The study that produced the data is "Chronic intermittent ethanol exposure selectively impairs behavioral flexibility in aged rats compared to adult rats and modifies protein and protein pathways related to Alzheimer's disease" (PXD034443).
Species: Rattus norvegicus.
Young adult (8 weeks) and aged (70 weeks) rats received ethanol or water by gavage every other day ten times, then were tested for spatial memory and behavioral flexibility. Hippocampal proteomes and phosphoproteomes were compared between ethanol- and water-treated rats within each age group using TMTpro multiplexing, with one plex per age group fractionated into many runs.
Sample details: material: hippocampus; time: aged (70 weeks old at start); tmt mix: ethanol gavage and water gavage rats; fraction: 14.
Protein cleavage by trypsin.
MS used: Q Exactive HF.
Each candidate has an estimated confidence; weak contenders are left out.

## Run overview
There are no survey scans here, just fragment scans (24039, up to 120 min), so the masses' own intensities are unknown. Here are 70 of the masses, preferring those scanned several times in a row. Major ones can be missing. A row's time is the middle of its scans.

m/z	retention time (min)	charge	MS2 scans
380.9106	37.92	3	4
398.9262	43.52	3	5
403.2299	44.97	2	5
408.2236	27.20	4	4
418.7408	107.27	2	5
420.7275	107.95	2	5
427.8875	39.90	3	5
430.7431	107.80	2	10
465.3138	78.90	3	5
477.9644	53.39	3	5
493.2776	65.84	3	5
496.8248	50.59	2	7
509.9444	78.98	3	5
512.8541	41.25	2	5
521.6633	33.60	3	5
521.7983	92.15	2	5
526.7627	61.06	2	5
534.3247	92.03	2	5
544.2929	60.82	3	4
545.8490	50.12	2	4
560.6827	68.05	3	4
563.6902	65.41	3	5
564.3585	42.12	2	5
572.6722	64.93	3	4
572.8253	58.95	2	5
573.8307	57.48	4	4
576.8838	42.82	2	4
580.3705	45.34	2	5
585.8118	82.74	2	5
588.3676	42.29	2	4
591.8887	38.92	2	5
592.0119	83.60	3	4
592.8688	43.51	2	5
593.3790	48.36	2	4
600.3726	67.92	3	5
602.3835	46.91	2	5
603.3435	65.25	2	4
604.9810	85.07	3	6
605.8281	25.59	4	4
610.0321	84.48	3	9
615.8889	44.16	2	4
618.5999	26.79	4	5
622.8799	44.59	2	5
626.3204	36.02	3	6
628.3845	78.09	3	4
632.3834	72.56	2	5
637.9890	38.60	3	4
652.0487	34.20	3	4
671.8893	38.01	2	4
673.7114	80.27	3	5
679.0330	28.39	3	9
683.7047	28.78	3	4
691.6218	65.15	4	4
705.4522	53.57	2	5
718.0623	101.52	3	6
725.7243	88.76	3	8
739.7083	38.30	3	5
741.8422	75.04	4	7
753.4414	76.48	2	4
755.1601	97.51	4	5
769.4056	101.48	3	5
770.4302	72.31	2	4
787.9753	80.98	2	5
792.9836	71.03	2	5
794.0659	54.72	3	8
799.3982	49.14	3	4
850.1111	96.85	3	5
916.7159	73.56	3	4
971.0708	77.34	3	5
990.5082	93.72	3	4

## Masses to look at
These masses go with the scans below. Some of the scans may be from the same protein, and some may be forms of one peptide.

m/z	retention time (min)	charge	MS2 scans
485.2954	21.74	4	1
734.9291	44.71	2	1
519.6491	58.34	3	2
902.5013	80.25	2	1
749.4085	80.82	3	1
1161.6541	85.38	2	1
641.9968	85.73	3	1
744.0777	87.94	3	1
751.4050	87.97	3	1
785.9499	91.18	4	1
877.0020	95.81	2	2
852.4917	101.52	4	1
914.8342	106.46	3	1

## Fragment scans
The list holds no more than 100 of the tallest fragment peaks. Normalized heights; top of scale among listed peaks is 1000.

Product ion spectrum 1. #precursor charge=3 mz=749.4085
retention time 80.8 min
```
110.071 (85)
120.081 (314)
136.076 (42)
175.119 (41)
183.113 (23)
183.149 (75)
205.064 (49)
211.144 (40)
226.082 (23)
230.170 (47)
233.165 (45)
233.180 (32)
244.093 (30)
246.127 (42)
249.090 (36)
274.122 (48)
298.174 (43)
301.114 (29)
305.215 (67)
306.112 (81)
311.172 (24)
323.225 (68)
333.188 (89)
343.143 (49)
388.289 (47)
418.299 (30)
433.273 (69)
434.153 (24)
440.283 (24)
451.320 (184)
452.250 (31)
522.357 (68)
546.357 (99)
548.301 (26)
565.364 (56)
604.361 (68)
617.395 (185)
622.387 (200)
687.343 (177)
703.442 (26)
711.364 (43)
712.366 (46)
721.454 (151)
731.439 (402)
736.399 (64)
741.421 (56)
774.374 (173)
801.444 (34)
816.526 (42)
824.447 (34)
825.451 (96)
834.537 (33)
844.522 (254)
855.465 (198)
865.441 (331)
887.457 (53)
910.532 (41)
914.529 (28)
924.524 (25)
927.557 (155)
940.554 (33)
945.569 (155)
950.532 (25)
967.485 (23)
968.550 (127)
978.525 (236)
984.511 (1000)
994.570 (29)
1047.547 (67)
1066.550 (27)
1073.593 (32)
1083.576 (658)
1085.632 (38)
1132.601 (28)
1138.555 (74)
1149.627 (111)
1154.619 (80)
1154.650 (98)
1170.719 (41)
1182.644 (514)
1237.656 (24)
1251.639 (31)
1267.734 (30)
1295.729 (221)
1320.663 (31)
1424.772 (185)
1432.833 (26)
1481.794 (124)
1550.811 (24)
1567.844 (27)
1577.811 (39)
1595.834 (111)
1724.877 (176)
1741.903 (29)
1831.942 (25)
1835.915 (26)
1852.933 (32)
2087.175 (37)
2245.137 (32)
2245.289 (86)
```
Plausible peptides:
#1 (+304.21)-QLANITM(+15.99)GLPLSPAADSAR (very strong, 99%)
Annotated peaks: y1 (175.119) | internal-PLS (298.174) | tag ion (305.215) | internal-TM(+15.99)G (306.112) | y3 (333.188) | b1 (433.273) | b2 (546.357) | b3 (617.395) | y7 (687.343) | a4 (703.442) | b4 (731.439) | y8 (774.374) | a5 (816.526) | b5 (844.522) | y9 (887.457) | b6-18 (927.557) | b6 (945.569) | y10-17 (967.485) | y10 (984.511) | b8-64 (1085.632) | b8-17 (1132.601) | b8 (1149.627) | y12 (1154.619) | y13-64 (1237.656)

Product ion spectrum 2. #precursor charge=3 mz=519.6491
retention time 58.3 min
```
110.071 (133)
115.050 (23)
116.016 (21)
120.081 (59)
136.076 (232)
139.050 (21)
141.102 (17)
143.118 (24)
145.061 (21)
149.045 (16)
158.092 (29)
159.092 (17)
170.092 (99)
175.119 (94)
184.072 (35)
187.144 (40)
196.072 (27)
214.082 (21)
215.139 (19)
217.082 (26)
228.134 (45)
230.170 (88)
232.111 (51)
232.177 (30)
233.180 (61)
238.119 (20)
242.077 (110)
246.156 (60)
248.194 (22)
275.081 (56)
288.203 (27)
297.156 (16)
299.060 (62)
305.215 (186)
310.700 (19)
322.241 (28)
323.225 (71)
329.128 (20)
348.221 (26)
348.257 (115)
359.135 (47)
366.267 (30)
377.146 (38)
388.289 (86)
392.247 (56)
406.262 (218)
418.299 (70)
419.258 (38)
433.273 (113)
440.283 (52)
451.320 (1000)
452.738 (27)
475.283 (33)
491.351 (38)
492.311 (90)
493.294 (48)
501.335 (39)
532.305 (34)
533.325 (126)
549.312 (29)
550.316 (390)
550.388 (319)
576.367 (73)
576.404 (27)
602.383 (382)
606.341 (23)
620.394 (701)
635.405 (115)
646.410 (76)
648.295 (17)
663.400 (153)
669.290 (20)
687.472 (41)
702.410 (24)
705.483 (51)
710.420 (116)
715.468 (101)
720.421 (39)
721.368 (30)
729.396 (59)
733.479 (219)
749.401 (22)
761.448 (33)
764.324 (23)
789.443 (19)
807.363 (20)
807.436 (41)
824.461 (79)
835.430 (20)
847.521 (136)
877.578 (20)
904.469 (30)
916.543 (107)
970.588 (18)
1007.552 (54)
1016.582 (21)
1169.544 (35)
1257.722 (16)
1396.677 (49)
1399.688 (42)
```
Plausible peptides:
#1 (+304.21)-TITINC(+57.02)VK(+304.21) (very strong, 99%)
Annotated peaks: internal-IT-28 (187.144) | internal-IT (215.139) | internal-IN (228.134) | internal-NC(+57.02) (275.081) | tag ion (305.215) | b1 (406.262) | y1 (451.320) | a2 (491.351) | b2-18 (501.335) | y2 (550.388) | b3-18 (602.383) | b3 (620.394) | a4 (705.483) | y3 (710.420) | b4-18 (715.468) | b4 (733.479) | y4-17 (807.436) | y4 (824.461) | b5 (847.521) | b6 (1007.552)

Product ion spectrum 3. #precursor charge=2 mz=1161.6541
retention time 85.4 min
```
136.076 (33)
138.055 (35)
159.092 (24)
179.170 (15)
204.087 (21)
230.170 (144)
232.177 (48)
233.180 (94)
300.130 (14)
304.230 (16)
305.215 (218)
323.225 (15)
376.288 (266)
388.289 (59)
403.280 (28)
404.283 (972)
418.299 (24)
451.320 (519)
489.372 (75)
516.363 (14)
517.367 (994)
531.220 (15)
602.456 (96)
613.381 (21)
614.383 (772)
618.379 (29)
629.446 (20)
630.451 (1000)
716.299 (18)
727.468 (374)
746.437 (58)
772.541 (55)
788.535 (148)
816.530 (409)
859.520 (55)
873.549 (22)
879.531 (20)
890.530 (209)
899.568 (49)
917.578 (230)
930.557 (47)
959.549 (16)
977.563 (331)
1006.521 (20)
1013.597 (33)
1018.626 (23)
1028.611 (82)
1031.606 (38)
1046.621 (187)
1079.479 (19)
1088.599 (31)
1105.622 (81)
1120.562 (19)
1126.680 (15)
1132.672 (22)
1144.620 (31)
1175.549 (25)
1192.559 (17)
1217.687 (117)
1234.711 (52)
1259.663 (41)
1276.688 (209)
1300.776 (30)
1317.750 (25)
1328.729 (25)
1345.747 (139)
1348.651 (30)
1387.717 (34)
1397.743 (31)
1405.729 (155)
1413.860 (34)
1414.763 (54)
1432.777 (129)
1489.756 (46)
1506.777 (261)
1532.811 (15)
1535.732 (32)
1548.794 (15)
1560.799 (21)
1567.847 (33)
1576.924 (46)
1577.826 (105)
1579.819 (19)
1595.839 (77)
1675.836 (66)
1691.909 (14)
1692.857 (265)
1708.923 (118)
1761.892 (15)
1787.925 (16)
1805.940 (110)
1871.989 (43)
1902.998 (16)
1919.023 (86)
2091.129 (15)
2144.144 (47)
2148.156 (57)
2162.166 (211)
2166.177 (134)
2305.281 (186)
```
Plausible peptides:
#1 (+304.21)-VIIWTENGQSYIYK(+304.21) (very strong, 99%)
Annotated peaks: imm(Y) (136.076) | imm(W) (159.092) | internal-NGQ (300.130) | tag ion (305.215) | a1 (376.288) | b1 (404.283) | y1 (451.320) | a2 (489.372) | b2 (517.367) | internal-WTEN (531.220) | a3 (602.456) | y2 (614.383) | b3 (630.451) | y3 (727.468) | a4 (788.535) | b4 (816.530) | y4 (890.530) | b5-18 (899.568) | b5 (917.578) | y5-18 (959.549) | y5 (977.563) | a6 (1018.626) | b6-18 (1028.611) | b6 (1046.621) | y6-17 (1088.599) | y6 (1105.622) | b8 (1217.687) | y8-17 (1259.663) | y8 (1276.688) | a9 (1317.750) | b9-17 (1328.729) | b9 (1345.747) | y9-18 (1387.717) | y9 (1405.729) | b10-18 (1414.763) | b10 (1432.777) | y10-17 (1489.756) | y10 (1506.777) | a11 (1567.847) | b11-18 (1577.826) | b11 (1595.839) | y11-17 (1675.836) | b12-17 (1691.909) | y11 (1692.857) | b12 (1708.923) | y12-18 (1787.925) | y12 (1805.940) | b13 (1871.989) | y13 (1919.023)

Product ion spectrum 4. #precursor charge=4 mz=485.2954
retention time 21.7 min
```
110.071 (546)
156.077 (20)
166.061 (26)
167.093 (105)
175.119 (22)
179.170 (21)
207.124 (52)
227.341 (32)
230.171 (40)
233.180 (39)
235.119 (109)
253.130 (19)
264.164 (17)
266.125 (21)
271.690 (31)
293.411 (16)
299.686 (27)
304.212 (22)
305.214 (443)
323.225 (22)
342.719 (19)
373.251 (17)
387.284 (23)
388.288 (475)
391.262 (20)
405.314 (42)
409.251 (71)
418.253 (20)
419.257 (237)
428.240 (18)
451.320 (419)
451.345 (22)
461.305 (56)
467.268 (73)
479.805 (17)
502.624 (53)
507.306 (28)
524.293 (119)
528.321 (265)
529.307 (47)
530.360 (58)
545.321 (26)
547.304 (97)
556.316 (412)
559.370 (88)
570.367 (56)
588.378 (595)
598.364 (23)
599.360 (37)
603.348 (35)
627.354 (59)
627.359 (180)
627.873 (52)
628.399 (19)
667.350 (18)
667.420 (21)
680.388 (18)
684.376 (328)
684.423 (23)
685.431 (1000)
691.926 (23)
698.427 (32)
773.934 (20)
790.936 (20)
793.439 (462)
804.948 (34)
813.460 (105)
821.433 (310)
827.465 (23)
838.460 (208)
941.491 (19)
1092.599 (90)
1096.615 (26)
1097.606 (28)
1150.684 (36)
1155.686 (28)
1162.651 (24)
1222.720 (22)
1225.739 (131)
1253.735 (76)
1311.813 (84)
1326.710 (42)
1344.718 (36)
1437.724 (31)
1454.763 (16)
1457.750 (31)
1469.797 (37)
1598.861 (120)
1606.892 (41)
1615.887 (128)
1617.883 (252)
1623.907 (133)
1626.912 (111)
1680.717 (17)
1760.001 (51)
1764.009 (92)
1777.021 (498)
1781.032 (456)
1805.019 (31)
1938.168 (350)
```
Plausible peptides:
#1 (+304.21)-NHAGHK(+304.21)PHK(+304.21) (very strong, 99%)
Annotated peaks: imm(H) (110.071) | internal-PH-28 (207.124) | internal-PH (235.119) | internal-HAG (266.125) | tag ion (305.214) | y4(3+) (373.251) | a1 (391.262) | b1 (419.257) | y1 (451.320) | y8(3+) (507.306) | a2 (528.321) | internal-K(+304.21)P (530.360) | b2 (556.316) | y4(2+) (559.370) | y2-18 (570.367) | y2 (588.378) | a3 (599.360) | b3 (627.354) | b4-17 (667.350) | y3-18 (667.420) | b4 (684.376) | y3 (685.431) | y7(2+) (691.926) | internal-AGHK(+304.21) (698.427) | a5 (793.439) | b5 (821.433) | a6 (1225.739) | b6 (1253.735) | y6 (1311.813) | parent (1938.168)

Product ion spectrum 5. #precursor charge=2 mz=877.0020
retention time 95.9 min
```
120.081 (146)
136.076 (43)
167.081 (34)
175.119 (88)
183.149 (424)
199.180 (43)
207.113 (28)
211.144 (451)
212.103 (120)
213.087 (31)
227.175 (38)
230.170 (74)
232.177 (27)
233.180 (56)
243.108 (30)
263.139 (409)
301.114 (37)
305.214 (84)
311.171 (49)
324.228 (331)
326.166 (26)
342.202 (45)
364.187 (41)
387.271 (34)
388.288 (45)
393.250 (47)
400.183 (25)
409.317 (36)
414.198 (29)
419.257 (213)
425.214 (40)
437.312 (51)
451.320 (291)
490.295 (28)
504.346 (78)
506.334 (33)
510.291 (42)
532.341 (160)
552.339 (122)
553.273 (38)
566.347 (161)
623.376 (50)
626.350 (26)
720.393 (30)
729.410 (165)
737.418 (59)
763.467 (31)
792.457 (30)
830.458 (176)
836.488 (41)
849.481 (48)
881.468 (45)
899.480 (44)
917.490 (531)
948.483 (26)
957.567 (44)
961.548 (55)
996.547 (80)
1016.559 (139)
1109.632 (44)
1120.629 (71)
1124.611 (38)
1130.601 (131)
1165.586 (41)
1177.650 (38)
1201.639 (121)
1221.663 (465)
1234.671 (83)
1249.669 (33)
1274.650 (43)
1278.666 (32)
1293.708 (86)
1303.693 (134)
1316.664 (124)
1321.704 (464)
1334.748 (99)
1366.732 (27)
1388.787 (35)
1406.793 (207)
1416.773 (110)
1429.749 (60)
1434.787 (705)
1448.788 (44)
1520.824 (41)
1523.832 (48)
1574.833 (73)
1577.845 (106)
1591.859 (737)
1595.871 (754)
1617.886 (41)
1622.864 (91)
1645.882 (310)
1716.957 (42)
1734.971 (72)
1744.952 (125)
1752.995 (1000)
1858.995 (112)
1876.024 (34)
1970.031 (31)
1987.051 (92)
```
Plausible peptides:
#1 (+304.21)-NLPYGFIQELVR (strong, 90%)
Annotated peaks: imm(F) (120.081) | imm(Y) (136.076) | y1 (175.119) | tag ion (305.214) | y3 (387.271) | b1 (419.257) | a2 (504.346) | b2 (532.341) | b4 (792.457) | b5 (849.481) | y8 (961.548) | b6 (996.547) | b7 (1109.632) | y9 (1124.611) | y10 (1221.663) | y11 (1334.748) | b9 (1366.732) | parent (1752.995)

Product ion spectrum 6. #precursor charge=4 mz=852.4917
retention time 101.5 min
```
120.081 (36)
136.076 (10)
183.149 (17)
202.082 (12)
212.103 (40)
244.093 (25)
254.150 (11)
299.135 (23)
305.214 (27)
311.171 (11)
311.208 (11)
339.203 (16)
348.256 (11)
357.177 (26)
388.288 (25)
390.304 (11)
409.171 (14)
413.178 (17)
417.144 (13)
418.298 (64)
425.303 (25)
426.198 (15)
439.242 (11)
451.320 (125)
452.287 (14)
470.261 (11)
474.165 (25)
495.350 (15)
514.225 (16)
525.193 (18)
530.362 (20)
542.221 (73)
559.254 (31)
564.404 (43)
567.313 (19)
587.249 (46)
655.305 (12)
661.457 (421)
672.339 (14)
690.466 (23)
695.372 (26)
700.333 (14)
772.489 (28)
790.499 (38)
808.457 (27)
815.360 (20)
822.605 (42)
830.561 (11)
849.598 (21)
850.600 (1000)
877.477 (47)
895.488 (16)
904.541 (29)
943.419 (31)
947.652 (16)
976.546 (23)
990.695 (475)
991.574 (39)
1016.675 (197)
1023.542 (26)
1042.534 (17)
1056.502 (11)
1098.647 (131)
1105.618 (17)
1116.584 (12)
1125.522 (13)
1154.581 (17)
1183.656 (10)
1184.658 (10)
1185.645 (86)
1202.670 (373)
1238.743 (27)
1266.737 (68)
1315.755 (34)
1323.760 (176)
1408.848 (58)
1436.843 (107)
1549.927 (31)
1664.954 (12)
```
Plausible peptides:
#1 (+304.21)-LK(+304.21)PC(+47.98)PAGIIDQLSVIPNSNEPLK(+304.21) (strong, 90%)
Annotated peaks: internal-NS (202.082) | internal-PN (212.103) | internal-DQ (244.093) | internal-PNS (299.135) | tag ion (305.214) | internal-PAGI (339.203) | internal-IDQ (357.177) | a1 (390.304) | internal-PNSN (413.178) | internal-PC(+47.98)PA (417.144) | b1 (418.298) | y1 (451.320) | internal-PAGII (452.287) | internal-IIDQ (470.261) | internal-PC(+47.98)PAG (474.165) | internal-K(+304.21)P (530.362) | internal-PNSNE (542.221) | y2 (564.404) | internal-PAGIID (567.313) | internal-PC(+47.98)PAGI (587.249) | y3 (661.457) | y4-18 (772.489) | y4 (790.499) | a2 (822.605) | b2 (850.600) | y5 (904.541) | b3 (947.652) | y6 (991.574) | b4 (1098.647) | y7 (1105.618) | y8-18 (1184.658) | y8-17 (1185.645) | y8 (1202.670) | a6 (1238.743) | b6 (1266.737) | y9 (1315.755) | b7 (1323.760) | a8 (1408.848) | b8 (1436.843) | b9 (1549.927) | b10 (1664.954)

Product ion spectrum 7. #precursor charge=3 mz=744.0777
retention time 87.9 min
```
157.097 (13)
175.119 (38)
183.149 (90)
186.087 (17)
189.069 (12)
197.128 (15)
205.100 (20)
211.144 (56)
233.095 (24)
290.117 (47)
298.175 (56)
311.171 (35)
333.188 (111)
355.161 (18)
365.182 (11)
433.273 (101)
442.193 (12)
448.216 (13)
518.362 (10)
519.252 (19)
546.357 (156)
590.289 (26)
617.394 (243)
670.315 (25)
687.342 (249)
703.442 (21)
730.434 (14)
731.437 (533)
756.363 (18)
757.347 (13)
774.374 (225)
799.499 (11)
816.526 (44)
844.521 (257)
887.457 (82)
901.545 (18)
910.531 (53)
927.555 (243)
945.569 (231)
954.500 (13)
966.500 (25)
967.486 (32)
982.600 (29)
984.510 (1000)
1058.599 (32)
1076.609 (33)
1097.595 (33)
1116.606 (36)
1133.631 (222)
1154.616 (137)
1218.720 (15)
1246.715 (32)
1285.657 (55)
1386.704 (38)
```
Compared with scan 1, this peptide measures about 15.99 Da lighter. The peaks in common include scan 1's b6, y1, y3, y7, y8, y9, y10 and y12. Shifted by that mass: that scan's b8 to 1133.631.
Plausible peptides:
#1 (+304.21)-QLANITMGLPLSPAADSAR (very strong, 99%)
Annotated peaks: y1 (175.119) | internal-LP-28 (183.149) | internal-AN (186.087) | internal-MG (189.069) | internal-TM-28 (205.100) | internal-LP (211.144) | internal-TM (233.095) | internal-TMG (290.117) | internal-PLS (298.175) | y3 (333.188) | internal-PAAD (355.161) | b1 (433.273) | internal-PAADS (442.193) | y4 (448.216) | a2 (518.362) | y5 (519.252) | b2 (546.357) | y6 (590.289) | b3 (617.394) | y7-17 (670.315) | y7 (687.342) | a4 (703.442) | b4 (731.437) | y8-18 (756.363) | y8-17 (757.347) | y8 (774.374) | a5 (816.526) | b5 (844.521) | y9 (887.457) | b6-18 (927.555) | b6 (945.569) | y10-18 (966.500) | y10-17 (967.486) | y10 (984.510) | b7-18 (1058.599) | b7 (1076.609) | y11 (1097.595) | b8-17 (1116.606) | b8 (1133.631) | y12 (1154.616) | a9 (1218.720) | b9 (1246.715) | y13 (1285.657) | y14 (1386.704)

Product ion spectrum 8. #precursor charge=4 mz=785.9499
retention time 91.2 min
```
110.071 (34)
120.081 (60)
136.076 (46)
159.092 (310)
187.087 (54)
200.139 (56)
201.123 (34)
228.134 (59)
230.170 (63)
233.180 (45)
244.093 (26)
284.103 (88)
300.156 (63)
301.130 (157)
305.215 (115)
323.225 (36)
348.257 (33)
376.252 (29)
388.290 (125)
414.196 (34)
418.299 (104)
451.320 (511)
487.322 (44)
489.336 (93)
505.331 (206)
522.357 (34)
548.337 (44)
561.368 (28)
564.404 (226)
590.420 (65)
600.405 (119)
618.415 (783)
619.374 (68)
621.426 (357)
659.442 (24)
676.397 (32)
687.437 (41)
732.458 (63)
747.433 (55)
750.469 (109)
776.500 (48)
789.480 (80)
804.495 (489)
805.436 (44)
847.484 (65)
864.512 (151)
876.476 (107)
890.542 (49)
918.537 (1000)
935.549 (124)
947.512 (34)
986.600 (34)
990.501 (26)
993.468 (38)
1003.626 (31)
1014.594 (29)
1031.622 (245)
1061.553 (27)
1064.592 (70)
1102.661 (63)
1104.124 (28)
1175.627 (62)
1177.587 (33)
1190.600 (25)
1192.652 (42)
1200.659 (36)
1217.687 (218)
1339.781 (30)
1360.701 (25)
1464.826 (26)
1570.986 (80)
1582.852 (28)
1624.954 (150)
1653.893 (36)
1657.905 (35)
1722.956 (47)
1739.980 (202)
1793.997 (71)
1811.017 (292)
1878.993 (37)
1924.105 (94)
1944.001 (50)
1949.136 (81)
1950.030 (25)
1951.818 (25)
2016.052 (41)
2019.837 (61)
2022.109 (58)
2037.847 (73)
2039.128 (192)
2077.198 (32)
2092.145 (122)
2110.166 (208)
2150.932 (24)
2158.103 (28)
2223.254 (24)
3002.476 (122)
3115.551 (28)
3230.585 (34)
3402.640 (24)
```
Plausible peptides:
#1 (+304.21)-LSIWNIADIADK(+304.21)QEANEGLK(+304.21) (very strong, 99%)
Annotated peaks: imm(W) (159.092) | internal-NI-28 (200.139) | internal-SI (201.123) | internal-NI (228.134) | internal-NE (244.093) | internal-IAD (300.156) | internal-WN (301.130) | tag ion (305.215) | internal-NIAD (414.196) | b1 (418.299) | y1 (451.320) | b2-18 (487.322) | b2 (505.331) | internal-DK(+304.21) (548.337) | internal-K(+304.21)Q (561.368) | y2 (564.404) | a3 (590.420) | b3-18 (600.405) | b3 (618.415) | internal-ADK(+304.21) (619.374) | y3 (621.426) | internal-DK(+304.21)Q (676.397) | y4-18 (732.458) | internal-ADK(+304.21)Q (747.433) | y4 (750.469) | a4 (776.500) | b4 (804.495) | internal-DK(+304.21)QE (805.436) | y5-17 (847.484) | y5 (864.512) | a5 (890.542) | b5 (918.537) | y6 (935.549) | a6 (1003.626) | b6-17 (1014.594) | b6 (1031.622) | y7 (1064.592) | b7 (1102.661) | y8-17 (1175.627) | y8 (1192.652) | b8-17 (1200.659) | b8 (1217.687) | y9 (1624.954) | y10-17 (1722.956) | y10 (1739.980) | y11-17 (1793.997) | y11 (1811.017) | y12 (1924.105) | b12 (1949.136) | y13-17 (2022.109) | y13 (2039.128) | b13 (2077.198) | y14-18 (2092.145) | y14 (2110.166) | y15 (2223.254)

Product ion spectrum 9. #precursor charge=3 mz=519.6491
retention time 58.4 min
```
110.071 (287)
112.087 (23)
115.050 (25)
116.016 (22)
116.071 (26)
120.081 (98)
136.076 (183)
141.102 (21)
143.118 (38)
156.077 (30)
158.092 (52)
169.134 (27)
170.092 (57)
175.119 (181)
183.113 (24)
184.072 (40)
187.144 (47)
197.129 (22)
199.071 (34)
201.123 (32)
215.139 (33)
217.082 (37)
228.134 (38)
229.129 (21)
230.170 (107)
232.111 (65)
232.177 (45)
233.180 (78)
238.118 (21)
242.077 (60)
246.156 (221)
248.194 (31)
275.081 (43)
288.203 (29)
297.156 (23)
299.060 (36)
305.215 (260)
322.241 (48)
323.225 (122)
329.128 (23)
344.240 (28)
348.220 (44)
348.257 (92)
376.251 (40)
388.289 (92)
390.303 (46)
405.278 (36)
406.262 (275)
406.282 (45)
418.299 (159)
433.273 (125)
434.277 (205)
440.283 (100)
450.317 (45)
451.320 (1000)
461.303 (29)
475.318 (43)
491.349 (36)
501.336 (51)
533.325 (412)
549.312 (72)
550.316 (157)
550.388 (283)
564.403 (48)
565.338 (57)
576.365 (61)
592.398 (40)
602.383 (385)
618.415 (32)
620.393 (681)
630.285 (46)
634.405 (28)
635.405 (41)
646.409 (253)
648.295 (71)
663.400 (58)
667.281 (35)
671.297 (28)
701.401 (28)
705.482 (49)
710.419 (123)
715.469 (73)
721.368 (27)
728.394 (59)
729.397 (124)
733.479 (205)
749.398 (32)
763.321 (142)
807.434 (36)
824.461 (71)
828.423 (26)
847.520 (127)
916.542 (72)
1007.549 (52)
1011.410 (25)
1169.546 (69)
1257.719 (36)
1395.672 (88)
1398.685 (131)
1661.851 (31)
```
Same precursor as scan 2 and at about the same time. Recurring here: scan 2's b3, b4, b5, b6, y1, y2, y3 and y4.
Plausible peptides:
#1 (+304.21)-TITINC(+57.02)VK(+304.21) (very strong, 99%)
Annotated peaks: tag ion (305.215) | b1 (406.262) | y1 (451.320) | a2 (491.349) | b2-18 (501.336) | y2 (550.388) | a3 (592.398) | b3-18 (602.383) | b3 (620.393) | a4 (705.482) | y3 (710.419) | b4-18 (715.469) | b4 (733.479) | y4-17 (807.434) | y4 (824.461) | b5 (847.520) | b6 (1007.549)

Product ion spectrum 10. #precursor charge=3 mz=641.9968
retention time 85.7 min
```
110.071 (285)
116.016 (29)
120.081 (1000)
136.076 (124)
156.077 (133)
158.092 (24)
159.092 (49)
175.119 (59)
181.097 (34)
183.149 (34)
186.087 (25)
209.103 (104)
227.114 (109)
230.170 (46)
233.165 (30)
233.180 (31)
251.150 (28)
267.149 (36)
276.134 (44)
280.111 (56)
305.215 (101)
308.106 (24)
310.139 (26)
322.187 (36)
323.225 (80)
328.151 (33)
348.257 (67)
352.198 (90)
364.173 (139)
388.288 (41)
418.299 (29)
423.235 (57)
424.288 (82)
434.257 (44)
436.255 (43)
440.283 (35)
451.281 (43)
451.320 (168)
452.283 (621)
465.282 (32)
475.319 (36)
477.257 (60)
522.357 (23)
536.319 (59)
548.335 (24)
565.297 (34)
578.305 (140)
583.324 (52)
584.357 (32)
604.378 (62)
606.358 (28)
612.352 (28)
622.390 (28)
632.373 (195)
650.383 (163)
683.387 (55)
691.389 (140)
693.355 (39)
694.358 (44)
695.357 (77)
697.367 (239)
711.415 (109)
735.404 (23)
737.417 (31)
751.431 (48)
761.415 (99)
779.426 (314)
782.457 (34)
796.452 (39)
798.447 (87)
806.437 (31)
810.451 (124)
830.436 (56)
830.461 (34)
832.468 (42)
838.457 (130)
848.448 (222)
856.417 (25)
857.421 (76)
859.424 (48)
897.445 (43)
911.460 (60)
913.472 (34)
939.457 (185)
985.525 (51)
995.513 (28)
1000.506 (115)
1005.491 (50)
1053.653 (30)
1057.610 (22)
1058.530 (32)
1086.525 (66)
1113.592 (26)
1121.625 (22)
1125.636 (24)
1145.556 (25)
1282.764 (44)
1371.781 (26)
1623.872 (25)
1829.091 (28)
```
Plausible peptides:
#1 (+304.21)-FPTEC(+57.02)FFLTLHAH (very strong, 99%)
Annotated peaks: imm(H) (110.071) | imm(F) (120.081) | y1 (156.077) | y2-18 (209.103) | y2 (227.114) | internal-LH (251.150) | internal-C(+57.02)F-28 (280.111) | tag ion (305.215) | internal-C(+57.02)F (308.106) | internal-PTE-18 (310.139) | internal-LHA (322.187) | internal-PTE (328.151) | internal-TLH (352.198) | y3 (364.173) | internal-TLHA (423.235) | a1 (424.288) | b1 (452.283) | internal-LTLH (465.282) | y4 (477.257) | y5 (578.305) | a3 (622.390) | b3-18 (632.373) | b3 (650.383) | y6 (691.389) | a4 (751.431) | b4-18 (761.415) | b4 (779.426) | y7 (838.457) | a5 (911.460) | b5 (939.457) | y8 (985.525) | a6 (1058.530) | b6 (1086.525) | y9 (1145.556)

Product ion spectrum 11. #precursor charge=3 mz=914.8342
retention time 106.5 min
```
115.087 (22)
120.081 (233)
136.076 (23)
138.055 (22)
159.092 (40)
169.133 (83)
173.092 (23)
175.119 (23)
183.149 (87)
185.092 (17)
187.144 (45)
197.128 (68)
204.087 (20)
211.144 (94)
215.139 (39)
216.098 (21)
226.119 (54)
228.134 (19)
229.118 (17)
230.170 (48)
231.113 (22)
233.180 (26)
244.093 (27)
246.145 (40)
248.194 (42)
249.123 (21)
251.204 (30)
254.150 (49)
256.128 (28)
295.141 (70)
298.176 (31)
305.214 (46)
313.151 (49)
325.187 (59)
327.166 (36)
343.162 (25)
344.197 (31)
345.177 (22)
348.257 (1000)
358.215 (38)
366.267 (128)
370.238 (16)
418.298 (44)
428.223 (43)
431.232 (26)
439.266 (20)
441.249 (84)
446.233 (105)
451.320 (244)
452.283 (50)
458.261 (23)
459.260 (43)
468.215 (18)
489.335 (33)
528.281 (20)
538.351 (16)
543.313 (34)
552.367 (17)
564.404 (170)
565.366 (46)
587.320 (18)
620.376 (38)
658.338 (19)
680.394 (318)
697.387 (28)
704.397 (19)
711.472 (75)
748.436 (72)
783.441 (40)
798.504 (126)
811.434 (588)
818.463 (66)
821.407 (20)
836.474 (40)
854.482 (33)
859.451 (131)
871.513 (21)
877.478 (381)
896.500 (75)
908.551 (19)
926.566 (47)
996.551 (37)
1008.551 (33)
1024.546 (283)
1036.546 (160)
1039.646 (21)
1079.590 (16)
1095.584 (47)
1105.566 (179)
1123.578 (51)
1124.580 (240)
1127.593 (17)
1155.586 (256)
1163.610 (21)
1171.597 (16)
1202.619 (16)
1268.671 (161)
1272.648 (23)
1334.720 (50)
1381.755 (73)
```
Plausible peptides:
#1 TATALFESPLSATVQDALQSFLK(+304.21) (strong, 90%)
Annotated peaks: imm(F) (120.081) | b2 (173.092) | a3 (246.145) | b3-18 (256.128) | tag ion (305.214) | b4-18 (327.166) | b4 (345.177) | y1 (451.320) | b5 (458.261) | y2 (564.404) | b6-18 (587.320) | y3 (711.472) | y4 (798.504) | b8 (821.407) | y5-18 (908.551) | y5 (926.566) | y16-17(2+) (996.551) | y6 (1039.646) | b12-18 (1171.597) | b13-18 (1272.648)

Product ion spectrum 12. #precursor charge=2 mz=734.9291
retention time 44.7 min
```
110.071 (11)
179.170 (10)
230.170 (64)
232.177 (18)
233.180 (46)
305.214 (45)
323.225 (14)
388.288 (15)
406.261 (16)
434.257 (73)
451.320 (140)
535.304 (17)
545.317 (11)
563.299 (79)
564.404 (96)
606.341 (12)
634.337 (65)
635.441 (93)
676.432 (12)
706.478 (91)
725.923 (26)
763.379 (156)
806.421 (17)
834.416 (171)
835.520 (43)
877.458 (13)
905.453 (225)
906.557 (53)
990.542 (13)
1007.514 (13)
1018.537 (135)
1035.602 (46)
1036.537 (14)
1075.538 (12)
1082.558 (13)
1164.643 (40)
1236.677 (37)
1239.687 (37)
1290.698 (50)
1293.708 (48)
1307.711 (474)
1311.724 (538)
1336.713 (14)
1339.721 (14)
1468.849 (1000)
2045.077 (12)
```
Plausible peptides:
#1 (+304.21)-EEAEAALK(+304.21) (very strong, 99%)
Annotated peaks: tag ion (305.214) | a1 (406.261) | b1 (434.257) | y1 (451.320) | a2 (535.304) | b2 (563.299) | y2 (564.404) | a3 (606.341) | b3 (634.337) | y3 (635.441) | y4 (706.478) | parent-18(2+) (725.923) | b4 (763.379) | a5 (806.421) | b5 (834.416) | y5 (835.520) | a6 (877.458) | b6 (905.453) | y6 (906.557) | a7 (990.542) | b7 (1018.537) | y7 (1035.602) | parent (1468.849)

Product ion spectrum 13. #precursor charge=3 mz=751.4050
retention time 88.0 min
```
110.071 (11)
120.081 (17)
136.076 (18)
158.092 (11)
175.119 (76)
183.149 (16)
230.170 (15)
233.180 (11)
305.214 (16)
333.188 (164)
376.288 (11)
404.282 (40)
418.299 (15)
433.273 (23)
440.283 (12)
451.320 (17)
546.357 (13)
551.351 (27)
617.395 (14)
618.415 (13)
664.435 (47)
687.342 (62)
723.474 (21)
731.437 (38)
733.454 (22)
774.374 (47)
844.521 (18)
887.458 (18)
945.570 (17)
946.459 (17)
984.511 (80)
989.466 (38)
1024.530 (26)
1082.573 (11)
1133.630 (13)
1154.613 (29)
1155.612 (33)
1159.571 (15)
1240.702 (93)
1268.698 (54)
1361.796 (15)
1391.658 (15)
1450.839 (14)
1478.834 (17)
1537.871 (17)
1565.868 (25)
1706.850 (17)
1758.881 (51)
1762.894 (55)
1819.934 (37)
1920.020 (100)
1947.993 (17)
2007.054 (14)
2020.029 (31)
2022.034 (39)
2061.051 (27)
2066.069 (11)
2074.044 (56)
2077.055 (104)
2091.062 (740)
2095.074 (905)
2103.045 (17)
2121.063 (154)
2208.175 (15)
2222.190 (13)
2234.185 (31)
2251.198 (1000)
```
Plausible peptides: unidentified

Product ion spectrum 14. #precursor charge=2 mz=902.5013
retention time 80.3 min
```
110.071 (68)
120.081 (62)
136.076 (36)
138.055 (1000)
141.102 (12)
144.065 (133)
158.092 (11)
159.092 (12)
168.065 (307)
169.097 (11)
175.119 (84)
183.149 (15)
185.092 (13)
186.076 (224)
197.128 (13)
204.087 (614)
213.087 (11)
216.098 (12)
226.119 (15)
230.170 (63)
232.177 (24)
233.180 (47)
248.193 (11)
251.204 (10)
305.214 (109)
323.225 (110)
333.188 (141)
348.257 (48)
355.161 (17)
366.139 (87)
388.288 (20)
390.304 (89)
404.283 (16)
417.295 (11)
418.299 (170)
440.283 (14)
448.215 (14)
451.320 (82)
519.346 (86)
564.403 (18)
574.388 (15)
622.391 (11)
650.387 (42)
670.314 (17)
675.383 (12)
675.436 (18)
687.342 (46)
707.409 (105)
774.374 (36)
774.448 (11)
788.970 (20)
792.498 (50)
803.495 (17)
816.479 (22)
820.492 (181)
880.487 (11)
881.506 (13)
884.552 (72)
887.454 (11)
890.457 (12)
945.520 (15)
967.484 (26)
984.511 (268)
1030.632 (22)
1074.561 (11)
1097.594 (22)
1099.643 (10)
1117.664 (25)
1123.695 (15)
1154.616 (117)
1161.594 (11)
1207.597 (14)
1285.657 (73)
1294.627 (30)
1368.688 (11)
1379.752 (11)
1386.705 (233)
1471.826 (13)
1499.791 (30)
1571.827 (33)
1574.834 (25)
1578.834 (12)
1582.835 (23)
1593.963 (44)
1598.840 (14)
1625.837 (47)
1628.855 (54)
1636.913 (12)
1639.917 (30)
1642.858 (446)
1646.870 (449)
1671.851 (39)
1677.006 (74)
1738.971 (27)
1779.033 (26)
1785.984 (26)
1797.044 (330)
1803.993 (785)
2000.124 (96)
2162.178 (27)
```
Relative to scan 7, this peptide measures about 426.22 Da lighter. Recurring here: scan 7's y7, y8, y9, y10, y11, y12, y13 and y14. Moved by the same mass: that scan's b5 to 418.299 (b1 here), b6 to 519.346 (b2 here), b7 to 650.387 (b3 here), b8 to 707.409 (b4 here), b9 to 820.492 (b5 here).
Plausible peptides:
#1 (+304.21)-ITMGLPLSPAADSAR (very strong, 99%)
Annotated peaks: y1-17 (158.092) | y1 (175.119) | tag ion (305.214) | y3 (333.188) | internal-PAAD (355.161) | a1 (390.304) | b1 (418.299) | y4 (448.215) | b2 (519.346) | a3 (622.391) | b3 (650.387) | y7-17 (670.314) | y7 (687.342) | b4 (707.409) | y8 (774.374) | a5 (792.498) | b5 (820.492) | y9 (887.454) | y10-17 (967.484) | y10 (984.511) | b7 (1030.632) | y11 (1097.594) | b8-18 (1099.643) | b8 (1117.664) | y12 (1154.616) | y13 (1285.657) | y14-18 (1368.688) | y14 (1386.705) | b12 (1471.826) | parent (1803.993)

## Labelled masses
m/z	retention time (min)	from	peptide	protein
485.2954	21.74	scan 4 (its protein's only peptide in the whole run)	(+304.21)-NHAGHK(+304.21)PHK(+304.21)	Znf672 (rests on one peptide)
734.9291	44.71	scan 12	(+304.21)-EEAEAALK(+304.21)	Rmdn3
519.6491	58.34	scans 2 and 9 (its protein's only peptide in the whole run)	(+304.21)-TITINC(+57.02)VK(+304.21)	Mycbp2 (rests on one peptide)
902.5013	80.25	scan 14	(+304.21)-ITMGLPLSPAADSAR	Wdr7
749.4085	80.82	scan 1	(+304.21)-QLANITM(+15.99)GLPLSPAADSAR	Wdr7
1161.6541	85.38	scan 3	(+304.21)-VIIWTENGQSYIYK(+304.21)	Wdr7
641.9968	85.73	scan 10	(+304.21)-FPTEC(+57.02)FFLTLHAH	Ube4b
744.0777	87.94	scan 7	(+304.21)-QLANITMGLPLSPAADSAR	Wdr7
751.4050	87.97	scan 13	unknown	-
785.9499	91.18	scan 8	(+304.21)-LSIWNIADIADK(+304.21)QEANEGLK(+304.21)	Wdr7
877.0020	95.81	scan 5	(+304.21)-NLPYGFIQELVR	Ube4b
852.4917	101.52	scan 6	(+304.21)-LK(+304.21)PC(+47.98)PAGIIDQLSVIPNSNEPLK(+304.21)	Wdr7
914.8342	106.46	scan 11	TATALFESPLSATVQDALQSFLK(+304.21)	Rmdn3

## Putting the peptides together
- Scans 1, 3, 6, 7, 8 and 14: 5 peptides of WD repeat-containing protein 7 (Wdr7, Q9ERH3). These scans cover residues 271-284, 353-372, 386-408 and 1233-1251 of its 1488 residues.
- Scans 5 and 10: 2 peptides of Ubiquitin conjugation factor E4 (Ube4b, A0A8I6GAW9). These scans cover residues 582-593 and 839-851 of its 1388 residues.
- Scans 11 and 12: 2 peptides of Regulator of microtubule dynamics protein 3 (Rmdn3, Q66H15). These scans cover residues 307-314 and 387-409 of its 471 residues.